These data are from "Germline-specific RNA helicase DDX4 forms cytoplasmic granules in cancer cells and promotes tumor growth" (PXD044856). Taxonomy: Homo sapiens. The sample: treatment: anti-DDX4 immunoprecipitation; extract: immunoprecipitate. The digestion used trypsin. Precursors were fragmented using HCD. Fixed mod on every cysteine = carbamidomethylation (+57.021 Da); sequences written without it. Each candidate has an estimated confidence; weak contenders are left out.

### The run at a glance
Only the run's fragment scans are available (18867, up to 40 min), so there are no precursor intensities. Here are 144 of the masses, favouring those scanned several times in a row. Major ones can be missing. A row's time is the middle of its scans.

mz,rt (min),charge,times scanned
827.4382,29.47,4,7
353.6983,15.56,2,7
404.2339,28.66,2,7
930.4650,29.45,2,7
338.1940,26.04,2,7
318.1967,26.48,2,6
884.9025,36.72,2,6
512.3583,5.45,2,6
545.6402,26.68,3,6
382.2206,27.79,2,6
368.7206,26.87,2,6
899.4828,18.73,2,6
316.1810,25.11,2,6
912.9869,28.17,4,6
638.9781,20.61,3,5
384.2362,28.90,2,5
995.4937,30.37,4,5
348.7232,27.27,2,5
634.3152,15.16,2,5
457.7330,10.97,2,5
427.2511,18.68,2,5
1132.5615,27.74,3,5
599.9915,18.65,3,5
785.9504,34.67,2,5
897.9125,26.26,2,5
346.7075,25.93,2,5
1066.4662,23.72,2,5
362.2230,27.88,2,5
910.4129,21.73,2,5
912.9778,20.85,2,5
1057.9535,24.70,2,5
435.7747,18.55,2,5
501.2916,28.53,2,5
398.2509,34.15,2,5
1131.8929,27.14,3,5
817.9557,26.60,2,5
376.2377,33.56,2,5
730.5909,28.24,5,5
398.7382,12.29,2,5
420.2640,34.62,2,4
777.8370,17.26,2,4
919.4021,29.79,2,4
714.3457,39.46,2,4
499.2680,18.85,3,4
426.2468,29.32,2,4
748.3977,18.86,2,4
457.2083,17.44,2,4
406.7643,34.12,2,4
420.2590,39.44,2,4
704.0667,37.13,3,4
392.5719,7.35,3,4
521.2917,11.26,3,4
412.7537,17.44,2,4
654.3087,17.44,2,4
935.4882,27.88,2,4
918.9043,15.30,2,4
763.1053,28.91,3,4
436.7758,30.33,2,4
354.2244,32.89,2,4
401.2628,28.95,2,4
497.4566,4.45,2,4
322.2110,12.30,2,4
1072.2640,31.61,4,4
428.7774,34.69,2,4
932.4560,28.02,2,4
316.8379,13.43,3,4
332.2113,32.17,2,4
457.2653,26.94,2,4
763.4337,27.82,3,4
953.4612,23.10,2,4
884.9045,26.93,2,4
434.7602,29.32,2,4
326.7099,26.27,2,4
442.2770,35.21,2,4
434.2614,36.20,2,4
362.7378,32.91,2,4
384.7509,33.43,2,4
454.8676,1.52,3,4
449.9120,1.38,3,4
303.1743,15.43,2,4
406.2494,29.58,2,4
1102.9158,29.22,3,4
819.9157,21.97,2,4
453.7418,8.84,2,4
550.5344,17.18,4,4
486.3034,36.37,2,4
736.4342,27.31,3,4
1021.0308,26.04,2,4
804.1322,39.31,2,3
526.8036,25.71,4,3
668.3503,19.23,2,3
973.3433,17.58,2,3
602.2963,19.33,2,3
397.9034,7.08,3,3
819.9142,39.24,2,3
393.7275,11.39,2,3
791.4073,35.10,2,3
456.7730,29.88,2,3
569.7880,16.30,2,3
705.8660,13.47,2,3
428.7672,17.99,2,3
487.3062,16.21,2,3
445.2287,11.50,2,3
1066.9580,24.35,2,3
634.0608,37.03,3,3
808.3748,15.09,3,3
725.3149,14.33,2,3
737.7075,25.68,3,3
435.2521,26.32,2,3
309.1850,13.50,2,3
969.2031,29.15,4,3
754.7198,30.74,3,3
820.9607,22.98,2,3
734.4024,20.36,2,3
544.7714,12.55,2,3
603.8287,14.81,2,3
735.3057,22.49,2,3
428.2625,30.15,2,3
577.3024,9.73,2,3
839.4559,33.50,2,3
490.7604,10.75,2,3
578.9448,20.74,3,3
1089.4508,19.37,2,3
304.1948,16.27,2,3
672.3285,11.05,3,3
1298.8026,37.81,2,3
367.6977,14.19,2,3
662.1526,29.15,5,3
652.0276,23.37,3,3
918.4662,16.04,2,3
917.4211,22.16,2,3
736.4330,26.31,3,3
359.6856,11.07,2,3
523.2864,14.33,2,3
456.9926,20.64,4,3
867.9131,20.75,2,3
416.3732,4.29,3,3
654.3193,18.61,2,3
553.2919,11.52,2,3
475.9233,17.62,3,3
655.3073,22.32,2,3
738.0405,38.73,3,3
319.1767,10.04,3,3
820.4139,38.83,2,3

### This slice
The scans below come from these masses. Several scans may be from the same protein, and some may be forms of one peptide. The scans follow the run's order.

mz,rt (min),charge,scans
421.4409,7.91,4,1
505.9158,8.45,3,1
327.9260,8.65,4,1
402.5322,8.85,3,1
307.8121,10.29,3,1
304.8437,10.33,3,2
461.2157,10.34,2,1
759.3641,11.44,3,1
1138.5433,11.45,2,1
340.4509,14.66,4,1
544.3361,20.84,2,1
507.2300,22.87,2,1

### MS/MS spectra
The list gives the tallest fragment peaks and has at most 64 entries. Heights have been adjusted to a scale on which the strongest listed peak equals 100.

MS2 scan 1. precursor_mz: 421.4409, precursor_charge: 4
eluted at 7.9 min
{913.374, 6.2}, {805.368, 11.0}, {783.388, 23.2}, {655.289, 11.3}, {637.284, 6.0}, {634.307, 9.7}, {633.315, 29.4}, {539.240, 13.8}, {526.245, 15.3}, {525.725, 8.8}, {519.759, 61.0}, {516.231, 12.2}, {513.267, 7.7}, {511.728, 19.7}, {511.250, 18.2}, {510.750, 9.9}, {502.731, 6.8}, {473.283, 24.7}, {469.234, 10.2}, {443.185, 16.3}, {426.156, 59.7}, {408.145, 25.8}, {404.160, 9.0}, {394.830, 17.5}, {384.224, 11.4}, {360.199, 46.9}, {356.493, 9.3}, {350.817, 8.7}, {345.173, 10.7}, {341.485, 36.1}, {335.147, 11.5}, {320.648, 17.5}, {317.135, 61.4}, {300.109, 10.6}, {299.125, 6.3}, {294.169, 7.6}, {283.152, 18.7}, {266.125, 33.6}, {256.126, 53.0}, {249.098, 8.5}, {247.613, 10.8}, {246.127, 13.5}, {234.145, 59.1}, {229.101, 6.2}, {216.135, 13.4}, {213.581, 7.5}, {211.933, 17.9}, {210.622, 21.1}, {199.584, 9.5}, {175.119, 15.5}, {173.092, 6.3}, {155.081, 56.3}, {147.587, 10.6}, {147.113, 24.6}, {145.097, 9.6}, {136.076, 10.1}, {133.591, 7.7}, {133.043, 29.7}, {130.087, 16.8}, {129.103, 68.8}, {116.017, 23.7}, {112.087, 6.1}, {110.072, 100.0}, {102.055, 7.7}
Match: HRPCTCTHCIGQR
Match confidence: firm, 99%
Peak annotations: 110.07 is imm(H); 112.09 is imm(R-NH3); 133.04 is imm(C(cam)); 147.59 is b2++; 175.12 is y1; 294.17 is b2; 350.82 is b8+++; 360.20 is y3; 404.16 is b9+++; 473.28 is y4; 516.23 is y8++; 525.73 is b8++; 633.32 is y5; 913.37 is b7

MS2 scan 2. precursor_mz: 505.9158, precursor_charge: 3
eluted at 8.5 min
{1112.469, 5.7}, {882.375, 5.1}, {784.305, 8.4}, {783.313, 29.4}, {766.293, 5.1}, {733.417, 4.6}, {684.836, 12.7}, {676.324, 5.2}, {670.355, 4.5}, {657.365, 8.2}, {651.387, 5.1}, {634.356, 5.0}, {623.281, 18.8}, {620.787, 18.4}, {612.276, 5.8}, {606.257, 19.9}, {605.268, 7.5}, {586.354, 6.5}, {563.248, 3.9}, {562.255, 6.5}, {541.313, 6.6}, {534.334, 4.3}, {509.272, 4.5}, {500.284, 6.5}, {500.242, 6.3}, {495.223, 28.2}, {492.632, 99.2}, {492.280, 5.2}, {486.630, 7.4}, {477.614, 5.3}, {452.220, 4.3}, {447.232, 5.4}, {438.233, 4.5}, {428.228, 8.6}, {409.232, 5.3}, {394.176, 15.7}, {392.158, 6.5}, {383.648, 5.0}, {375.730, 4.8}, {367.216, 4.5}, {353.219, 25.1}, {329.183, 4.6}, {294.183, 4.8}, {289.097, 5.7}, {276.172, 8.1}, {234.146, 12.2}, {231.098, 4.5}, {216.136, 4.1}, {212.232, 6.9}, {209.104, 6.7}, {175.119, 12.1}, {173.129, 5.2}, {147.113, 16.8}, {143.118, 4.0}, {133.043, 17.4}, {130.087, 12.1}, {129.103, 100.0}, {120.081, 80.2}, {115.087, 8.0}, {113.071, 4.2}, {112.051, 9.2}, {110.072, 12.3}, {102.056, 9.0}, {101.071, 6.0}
Match: FKKTEVCQTCSK
Match confidence: firm, 99%
Peak annotations: 101.07 is imm(Q); 102.06 is imm(E); 120.08 is imm(F); 129.10 is y1-H2O; 130.09 is y1-NH3; 133.04 is imm(C(cam)); 147.11 is y1; 216.14 is y2-H2O; 231.10 is int(TE); 234.15 is y2; 276.17 is b2; 289.10 is int(CQ); 367.22 is b6++; 383.65 is y6-NH3++; 392.16 is y6++; 394.18 is y3; 447.23 is b7++; 495.22 is y4; 500.24 is precursor-NH3+++; 605.27 is y5-H2O; 606.26 is y5-NH3; 612.28 is y10-NH3++; 620.79 is y10++; 623.28 is y5; 634.36 is b5; 676.32 is y11-NH3++; 684.84 is y11++; 766.29 is y6-NH3; 783.31 is y6; 882.38 is y7; 1112.47 is y9

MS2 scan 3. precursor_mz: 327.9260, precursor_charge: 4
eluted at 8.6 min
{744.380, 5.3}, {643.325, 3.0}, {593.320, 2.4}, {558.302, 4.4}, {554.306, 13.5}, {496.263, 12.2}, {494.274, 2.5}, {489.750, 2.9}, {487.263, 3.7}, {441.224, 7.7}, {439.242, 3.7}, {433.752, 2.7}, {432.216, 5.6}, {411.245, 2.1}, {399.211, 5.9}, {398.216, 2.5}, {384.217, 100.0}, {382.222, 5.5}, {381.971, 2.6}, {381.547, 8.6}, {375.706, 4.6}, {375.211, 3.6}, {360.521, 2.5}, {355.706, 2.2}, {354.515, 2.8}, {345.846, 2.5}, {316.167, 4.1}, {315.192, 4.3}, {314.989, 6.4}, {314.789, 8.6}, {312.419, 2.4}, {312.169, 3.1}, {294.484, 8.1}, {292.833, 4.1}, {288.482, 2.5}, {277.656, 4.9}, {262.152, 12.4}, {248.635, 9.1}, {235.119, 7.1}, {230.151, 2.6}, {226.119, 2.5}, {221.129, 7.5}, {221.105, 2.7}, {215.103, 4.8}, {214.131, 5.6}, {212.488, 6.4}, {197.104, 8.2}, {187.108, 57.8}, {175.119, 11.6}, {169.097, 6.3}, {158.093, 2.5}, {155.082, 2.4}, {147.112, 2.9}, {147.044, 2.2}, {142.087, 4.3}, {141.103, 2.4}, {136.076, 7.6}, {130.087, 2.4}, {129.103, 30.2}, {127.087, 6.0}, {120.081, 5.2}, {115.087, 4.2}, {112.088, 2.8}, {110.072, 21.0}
Match: TKTPHTFPHSR
Match confidence: firm, 99%
Peak annotations: 110.07 is imm(H); 112.09 is imm(R-NH3); 120.08 is imm(F); 158.09 is y1-NH3; 175.12 is y1; 230.15 is b2; 248.64 is y4++; 262.15 is y2; 294.48 is y7+++; 360.52 is y9+++; 398.22 is b7-H2O++; 399.21 is y3; 432.22 is y7-H2O++; 441.22 is y7++; 489.75 is y8++; 496.26 is y4; 643.33 is y5; 744.38 is y6

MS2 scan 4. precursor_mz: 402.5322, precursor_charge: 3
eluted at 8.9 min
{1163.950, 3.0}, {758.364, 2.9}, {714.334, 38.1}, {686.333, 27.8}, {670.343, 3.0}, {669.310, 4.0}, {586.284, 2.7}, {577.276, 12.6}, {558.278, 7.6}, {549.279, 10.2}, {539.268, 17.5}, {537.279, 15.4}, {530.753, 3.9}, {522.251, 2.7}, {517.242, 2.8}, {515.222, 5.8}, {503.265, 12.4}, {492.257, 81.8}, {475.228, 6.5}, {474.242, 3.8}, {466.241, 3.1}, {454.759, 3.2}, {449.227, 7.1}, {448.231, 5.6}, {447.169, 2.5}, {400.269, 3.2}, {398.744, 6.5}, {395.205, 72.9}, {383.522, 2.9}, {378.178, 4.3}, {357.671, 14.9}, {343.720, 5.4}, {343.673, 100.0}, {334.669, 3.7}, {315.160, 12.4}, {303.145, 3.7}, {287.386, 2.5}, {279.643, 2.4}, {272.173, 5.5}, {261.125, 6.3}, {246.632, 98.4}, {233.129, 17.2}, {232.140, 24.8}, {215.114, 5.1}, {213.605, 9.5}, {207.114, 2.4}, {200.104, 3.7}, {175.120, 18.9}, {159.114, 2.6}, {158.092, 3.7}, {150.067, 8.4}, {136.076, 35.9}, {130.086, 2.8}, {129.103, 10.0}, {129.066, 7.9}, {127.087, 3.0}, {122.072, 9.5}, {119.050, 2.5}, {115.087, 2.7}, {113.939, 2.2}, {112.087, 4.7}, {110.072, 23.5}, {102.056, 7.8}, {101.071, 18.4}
Match: GAYREHPYGR
Match confidence: firm, 99%
Peak annotations: 101.07 is a2; 102.06 is imm(E); 110.07 is imm(H); 112.09 is imm(R-NH3); 129.07 is b2; 136.08 is imm(Y); 158.09 is y1-NH3; 175.12 is y1; 215.11 is y2-NH3; 232.14 is y2; 233.13 is int(PY-CO); 246.63 is y4++; 261.13 is int(PY); 315.16 is y5++; 357.67 is b6++; 378.18 is y3-NH3; 395.21 is y3; 448.23 is b4; 449.23 is y7-NH3++; 475.23 is y4-NH3; 492.26 is y4; 530.75 is y8-NH3++; 539.27 is y8++; 549.28 is a5; 577.28 is b5; 714.33 is b6; 758.36 is y6

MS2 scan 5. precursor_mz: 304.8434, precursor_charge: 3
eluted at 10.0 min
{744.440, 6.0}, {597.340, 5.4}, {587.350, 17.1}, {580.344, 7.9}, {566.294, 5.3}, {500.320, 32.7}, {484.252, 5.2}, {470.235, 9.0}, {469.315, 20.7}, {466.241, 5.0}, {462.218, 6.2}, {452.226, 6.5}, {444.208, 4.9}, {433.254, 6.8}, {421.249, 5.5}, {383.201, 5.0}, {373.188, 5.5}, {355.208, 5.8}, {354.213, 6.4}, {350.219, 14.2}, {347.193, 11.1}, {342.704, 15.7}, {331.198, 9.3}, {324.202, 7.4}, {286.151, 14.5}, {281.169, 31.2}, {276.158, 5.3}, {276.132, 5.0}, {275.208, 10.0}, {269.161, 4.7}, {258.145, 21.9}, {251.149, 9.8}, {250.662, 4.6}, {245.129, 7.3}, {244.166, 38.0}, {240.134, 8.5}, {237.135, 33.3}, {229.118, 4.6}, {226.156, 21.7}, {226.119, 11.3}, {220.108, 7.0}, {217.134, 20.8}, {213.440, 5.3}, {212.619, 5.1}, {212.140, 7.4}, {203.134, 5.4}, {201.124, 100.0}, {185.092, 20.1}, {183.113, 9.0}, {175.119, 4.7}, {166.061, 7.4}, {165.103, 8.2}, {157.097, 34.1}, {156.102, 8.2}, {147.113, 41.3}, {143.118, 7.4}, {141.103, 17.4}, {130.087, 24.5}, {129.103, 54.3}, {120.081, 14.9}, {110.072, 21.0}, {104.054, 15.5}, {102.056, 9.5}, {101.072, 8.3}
Match: DLPSPQKK
Match confidence: firm, 98%
Peak annotations: 101.07 is imm(Q); 129.10 is y1-H2O; 130.09 is y1-NH3; 147.11 is y1; 201.12 is a2; 229.12 is b2; 250.66 is y4++; 275.21 is y2; 342.70 is y6++; 354.21 is int(PQK); 500.32 is y4; 587.35 is y5

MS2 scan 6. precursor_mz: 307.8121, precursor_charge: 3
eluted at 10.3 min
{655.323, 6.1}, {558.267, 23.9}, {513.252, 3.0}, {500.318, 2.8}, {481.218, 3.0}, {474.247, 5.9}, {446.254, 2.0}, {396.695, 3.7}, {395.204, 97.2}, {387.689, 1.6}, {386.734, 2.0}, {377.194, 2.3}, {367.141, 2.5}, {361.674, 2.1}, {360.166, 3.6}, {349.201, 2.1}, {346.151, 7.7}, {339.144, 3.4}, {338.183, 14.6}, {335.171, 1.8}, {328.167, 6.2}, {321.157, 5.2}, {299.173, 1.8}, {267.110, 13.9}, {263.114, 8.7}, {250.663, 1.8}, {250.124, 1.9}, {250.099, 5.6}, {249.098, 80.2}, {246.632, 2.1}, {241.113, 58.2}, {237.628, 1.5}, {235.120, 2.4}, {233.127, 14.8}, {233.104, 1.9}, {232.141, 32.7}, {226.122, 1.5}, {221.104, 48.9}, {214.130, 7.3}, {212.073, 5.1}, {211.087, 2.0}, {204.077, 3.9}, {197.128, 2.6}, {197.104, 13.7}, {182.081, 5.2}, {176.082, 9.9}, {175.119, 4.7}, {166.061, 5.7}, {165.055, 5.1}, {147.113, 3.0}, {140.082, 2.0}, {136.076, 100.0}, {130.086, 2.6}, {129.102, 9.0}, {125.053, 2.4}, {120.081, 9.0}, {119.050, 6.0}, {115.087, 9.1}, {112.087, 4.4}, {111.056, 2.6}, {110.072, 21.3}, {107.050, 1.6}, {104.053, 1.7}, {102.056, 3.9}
Match: EHPYGRY
Match confidence: firm, 99%
Peak annotations: 102.06 is a1; 110.07 is imm(H); 112.09 is imm(R-NH3); 125.05 is b2-H2O++; 136.08 is imm(Y); 182.08 is y1; 214.13 is int(GR); 235.12 is int(HP); 249.10 is b2-H2O; 267.11 is b2; 321.16 is y2-NH3; 328.17 is y5++; 338.18 is y2; 346.15 is b3-H2O; 361.67 is b6-H2O++; 377.19 is y3-H2O; 395.20 is y3; 396.70 is y6++; 474.25 is int(PYGR); 558.27 is y4; 655.32 is y5

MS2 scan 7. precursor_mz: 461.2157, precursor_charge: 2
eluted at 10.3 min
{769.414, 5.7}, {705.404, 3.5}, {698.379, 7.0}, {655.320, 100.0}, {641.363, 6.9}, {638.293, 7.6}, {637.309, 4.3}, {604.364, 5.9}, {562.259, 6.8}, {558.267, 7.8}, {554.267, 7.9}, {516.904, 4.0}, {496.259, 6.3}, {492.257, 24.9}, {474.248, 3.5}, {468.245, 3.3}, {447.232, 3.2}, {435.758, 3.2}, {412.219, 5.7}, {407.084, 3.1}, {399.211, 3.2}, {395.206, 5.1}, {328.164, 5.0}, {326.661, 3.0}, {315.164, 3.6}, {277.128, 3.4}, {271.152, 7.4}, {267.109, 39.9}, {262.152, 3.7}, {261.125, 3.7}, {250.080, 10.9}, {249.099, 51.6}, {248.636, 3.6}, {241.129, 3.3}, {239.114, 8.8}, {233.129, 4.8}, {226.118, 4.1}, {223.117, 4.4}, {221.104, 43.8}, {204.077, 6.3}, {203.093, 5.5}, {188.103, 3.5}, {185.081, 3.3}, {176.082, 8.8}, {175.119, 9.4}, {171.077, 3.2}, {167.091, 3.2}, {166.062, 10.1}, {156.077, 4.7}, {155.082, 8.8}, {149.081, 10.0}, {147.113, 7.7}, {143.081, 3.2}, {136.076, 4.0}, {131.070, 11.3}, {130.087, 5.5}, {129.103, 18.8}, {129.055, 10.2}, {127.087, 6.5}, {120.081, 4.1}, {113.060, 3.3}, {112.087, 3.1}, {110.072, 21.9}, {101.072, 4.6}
Same neutral mass as scan 6, in a different charge state and at about the same time. Recurring here: that scan's b2, y3, y4, y5 and y5++.
Match: EHPYGRY
Match confidence: fair, 80%
Peak annotations: 110.07 is imm(H); 112.09 is imm(R-NH3); 136.08 is imm(Y); 233.13 is int(PY-CO); 239.11 is a2; 249.10 is b2-H2O; 261.13 is int(PY); 267.11 is b2; 328.16 is y5++; 395.21 is y3; 474.25 is int(PYGR); 558.27 is y4; 638.29 is y5-NH3; 655.32 is y5

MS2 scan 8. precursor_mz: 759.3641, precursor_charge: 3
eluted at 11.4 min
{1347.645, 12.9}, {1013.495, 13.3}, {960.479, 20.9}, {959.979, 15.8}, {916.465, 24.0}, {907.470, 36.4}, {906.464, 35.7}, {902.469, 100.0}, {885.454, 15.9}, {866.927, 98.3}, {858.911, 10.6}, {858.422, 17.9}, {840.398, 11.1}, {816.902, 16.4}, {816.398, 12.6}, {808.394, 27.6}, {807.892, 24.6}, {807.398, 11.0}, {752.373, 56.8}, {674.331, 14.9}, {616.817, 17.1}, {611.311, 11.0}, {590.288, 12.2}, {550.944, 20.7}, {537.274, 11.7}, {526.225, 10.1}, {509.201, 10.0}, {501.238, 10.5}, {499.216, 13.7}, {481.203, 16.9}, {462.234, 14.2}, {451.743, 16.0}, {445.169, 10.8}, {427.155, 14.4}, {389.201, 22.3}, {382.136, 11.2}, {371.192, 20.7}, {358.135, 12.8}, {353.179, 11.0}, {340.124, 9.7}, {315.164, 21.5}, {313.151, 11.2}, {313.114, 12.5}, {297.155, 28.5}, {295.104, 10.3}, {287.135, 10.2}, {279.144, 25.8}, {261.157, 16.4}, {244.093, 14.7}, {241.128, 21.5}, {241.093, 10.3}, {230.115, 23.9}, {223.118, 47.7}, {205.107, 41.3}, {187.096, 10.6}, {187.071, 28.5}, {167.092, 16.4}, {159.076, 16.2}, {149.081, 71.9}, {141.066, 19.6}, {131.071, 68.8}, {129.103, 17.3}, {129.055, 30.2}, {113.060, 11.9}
Match: ADGNSVTQGVDTTQPSKQSNNK
Match confidence: firm, 99%
Peak annotations: 129.10 is y1-H2O; 159.08 is a2; 187.07 is b2; 230.12 is int(TQ); 244.09 is b3; 261.16 is y2; 287.14 is y5-NH3++; 313.15 is int(QPS); 340.12 is b4-H2O; 358.14 is b4; 427.16 is b5-H2O; 445.17 is b5; 451.74 is y8++; 462.23 is y4; 526.23 is b6-H2O; 590.29 is y5; 616.82 is y11++; 674.33 is y12++; 752.37 is y14++; 807.40 is y15-H2O++; 807.89 is y15-NH3++; 808.39 is y15-NH3++ isotope; 816.40 is y15++; 816.90 is y15++ isotope; 858.42 is y16-NH3++; 866.93 is y16++; 885.45 is y8-NH3; 902.47 is y8; 907.47 is y17-H2O++; 916.47 is y17++; 959.98 is y18++; 960.48 is y18++ isotope; 1013.50 is y9-NH3; 1347.65 is y12

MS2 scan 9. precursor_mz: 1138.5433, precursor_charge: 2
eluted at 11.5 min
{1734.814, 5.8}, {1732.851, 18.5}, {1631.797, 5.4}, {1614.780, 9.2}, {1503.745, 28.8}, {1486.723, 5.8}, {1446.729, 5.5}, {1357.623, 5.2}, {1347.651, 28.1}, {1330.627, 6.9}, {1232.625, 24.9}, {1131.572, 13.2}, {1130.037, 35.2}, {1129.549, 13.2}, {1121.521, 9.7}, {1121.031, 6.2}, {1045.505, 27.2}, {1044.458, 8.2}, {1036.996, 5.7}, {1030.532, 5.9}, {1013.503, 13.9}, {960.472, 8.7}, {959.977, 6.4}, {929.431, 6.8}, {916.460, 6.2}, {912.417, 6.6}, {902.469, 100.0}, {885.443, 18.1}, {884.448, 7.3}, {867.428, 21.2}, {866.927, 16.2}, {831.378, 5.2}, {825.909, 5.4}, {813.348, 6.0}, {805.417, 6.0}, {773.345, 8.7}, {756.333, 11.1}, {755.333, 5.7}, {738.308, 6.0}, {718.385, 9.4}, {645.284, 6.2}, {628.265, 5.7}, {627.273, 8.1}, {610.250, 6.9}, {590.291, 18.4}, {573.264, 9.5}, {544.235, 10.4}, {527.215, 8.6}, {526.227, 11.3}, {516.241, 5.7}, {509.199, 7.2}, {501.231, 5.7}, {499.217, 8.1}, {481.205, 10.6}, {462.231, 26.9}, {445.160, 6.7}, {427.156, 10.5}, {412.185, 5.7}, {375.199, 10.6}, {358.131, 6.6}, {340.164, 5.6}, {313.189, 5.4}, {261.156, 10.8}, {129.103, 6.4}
The same neutral mass as scan 8, in a different charge state and at about the same time. Shared peaks include scan 8's y2, y4, y5, y8, y12, y16++, y17++ and y18++.
Match: ADGNSVTQGVDTTQPSKQSNNK
Match confidence: firm, 99%
Peak annotations: 129.10 is y1-H2O; 261.16 is y2; 313.19 is int(PSK); 375.20 is y3; 427.16 is b5-H2O; 462.23 is y4; 516.24 is a6; 526.23 is b6-H2O; 527.22 is b6-NH3; 544.24 is b6; 573.26 is y5-NH3; 590.29 is y5; 627.27 is b7-H2O; 645.28 is b7; 718.39 is y6; 755.33 is b8-H2O; 773.35 is b8; 805.42 is y7; 866.93 is y16++; 867.43 is y16++ isotope; 885.44 is y8-NH3; 902.47 is y8; 916.46 is y17++; 929.43 is b10; 959.98 is y18++; 960.47 is y18++ isotope; 1013.50 is y9-NH3; 1030.53 is y9; 1037.00 is y20-NH3++; 1044.46 is b11; 1045.51 is y20++; 1130.04 is precursor-NH3++; 1131.57 is y10; 1232.63 is y11; 1330.63 is y12-NH3; 1347.65 is y12; 1446.73 is y13; 1486.72 is y14-NH3; 1503.75 is y14; 1614.78 is y15-NH3; 1631.80 is y15; 1732.85 is y16

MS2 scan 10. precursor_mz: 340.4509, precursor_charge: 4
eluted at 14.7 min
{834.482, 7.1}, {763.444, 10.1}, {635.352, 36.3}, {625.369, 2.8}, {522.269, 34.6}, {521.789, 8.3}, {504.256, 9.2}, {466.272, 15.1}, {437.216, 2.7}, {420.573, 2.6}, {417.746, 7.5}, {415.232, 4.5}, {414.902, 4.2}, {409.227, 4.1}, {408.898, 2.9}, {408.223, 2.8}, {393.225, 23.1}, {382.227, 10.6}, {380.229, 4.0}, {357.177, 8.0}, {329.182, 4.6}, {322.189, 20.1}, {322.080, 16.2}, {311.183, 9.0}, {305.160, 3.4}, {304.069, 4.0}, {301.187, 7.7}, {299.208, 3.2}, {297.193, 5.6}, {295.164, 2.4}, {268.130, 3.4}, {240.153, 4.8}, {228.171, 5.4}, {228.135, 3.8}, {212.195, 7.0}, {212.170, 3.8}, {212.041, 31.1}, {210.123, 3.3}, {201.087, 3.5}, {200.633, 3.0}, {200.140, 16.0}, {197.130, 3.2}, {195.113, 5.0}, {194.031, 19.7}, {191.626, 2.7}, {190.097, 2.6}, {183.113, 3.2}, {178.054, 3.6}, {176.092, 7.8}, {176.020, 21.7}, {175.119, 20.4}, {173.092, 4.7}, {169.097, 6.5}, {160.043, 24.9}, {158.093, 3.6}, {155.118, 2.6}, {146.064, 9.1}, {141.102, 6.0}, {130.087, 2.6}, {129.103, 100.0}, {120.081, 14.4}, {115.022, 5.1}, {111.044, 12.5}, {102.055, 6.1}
Match: VKAEPAKIEAFR
Match confidence: firm, 99%
Peak annotations: 102.06 is imm(E); 120.08 is imm(F); 141.10 is b3-H2O++; 158.09 is y1-NH3; 175.12 is y1; 228.17 is b2; 297.19 is int(PAK); 299.21 is b3; 305.16 is y2-NH3; 311.18 is y8+++; 322.19 is y2; 329.18 is int(KAE); 382.23 is y6++; 393.23 is y3; 409.23 is y7-NH3++; 417.75 is y7++; 420.57 is y11+++; 466.27 is y8++; 504.26 is y4-H2O; 521.79 is y9-H2O++; 522.27 is y4; 635.35 is y5; 763.44 is y6; 834.48 is y7

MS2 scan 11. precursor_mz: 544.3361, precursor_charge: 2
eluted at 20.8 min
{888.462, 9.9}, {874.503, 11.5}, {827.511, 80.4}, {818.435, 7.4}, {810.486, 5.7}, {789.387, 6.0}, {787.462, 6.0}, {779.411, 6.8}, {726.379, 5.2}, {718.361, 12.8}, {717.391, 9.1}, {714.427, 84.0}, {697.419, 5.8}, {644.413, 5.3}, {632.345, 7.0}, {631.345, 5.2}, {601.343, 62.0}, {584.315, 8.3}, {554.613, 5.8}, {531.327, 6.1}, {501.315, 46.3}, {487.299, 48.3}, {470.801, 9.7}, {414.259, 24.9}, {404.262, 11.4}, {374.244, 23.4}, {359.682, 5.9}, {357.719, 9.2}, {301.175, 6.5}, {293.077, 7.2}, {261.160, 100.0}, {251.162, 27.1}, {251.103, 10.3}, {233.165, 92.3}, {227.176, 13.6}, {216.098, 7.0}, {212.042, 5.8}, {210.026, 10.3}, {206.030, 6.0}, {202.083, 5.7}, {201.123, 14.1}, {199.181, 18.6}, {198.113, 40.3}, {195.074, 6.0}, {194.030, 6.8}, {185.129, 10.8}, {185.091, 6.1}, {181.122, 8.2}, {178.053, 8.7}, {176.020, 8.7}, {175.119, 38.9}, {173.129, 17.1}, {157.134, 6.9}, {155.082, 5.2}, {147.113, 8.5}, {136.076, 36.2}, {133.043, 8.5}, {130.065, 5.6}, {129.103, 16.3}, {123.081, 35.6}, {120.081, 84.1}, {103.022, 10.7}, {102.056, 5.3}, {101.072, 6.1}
Match: FLILNPSKR
Match confidence: firm, 99%
Peak annotations: 120.08 is imm(F); 175.12 is y1; 185.09 is int(PS); 199.18 is int(LI-CO); 227.18 is int(LI); 233.17 is a2; 261.16 is b2; 301.18 is y5++; 357.72 is y6++; 374.24 is b3; 414.26 is y7++; 470.80 is y8++; 487.30 is y4; 584.32 is y5-NH3; 601.34 is y5; 714.43 is y6; 810.49 is y7-NH3; 827.51 is y7

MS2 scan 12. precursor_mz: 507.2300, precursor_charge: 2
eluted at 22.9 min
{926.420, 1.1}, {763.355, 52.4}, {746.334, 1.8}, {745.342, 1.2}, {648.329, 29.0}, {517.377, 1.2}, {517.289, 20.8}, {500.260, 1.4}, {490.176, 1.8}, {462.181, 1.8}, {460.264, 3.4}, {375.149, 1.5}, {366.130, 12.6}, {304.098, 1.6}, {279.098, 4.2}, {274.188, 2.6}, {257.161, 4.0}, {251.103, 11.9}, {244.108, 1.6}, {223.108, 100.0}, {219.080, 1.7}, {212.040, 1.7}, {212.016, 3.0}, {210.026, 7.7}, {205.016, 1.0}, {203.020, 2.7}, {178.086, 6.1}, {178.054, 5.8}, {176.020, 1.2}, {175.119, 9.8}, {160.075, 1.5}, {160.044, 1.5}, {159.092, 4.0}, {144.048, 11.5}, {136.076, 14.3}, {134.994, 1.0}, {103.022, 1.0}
Match: SYDMGWVR
Match confidence: firm, 99%
Peak annotations: 136.08 is imm(Y); 159.09 is imm(W); 175.12 is y1; 223.11 is a2; 244.11 is int(GW); 251.10 is b2; 257.16 is y2-NH3; 274.19 is y2; 279.10 is int(YD); 304.10 is int(DMG); 366.13 is b3; 375.15 is int(MGW); 460.26 is y3; 490.18 is int(DMGW); 500.26 is y4-NH3; 517.29 is y4; 648.33 is y5; 745.34 is y6-H2O; 746.33 is y6-NH3; 763.36 is y6; 926.42 is y7

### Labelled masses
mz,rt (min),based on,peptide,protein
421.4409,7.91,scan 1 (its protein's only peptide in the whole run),HRPCTCTHCIGQR,ST3GAL1 (rests on one peptide)
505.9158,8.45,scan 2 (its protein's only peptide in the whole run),FKKTEVCQTCSK,RBM22 (rests on one peptide)
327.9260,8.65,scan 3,TKTPHTFPHSR,PCM1
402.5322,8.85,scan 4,GAYREHPYGR,KHDRBS1
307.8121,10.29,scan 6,EHPYGRY,KHDRBS1 (or a close relative)
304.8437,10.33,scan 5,DLPSPQKK,-
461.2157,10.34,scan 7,EHPYGRY (uncertain),"KHDRBS1 (or a close relative), if the peptide is right"
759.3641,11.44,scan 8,ADGNSVTQGVDTTQPSKQSNNK,-
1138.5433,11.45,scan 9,ADGNSVTQGVDTTQPSKQSNNK,-
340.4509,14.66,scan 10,VKAEPAKIEAFR,PGK1
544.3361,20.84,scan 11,FLILNPSKR,MARK2
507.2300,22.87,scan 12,SYDMGWVR,-

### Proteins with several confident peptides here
- Scans 4 and 6: 2 peptides of KH domain-containing, RNA-binding, signal transduction-associated protein 1 (KHDRBS1, Q07666). These scans cover residues 433-443 of its 443 residues. 1 of the peptides could also come from a close relative. Scan 7 may belong here too.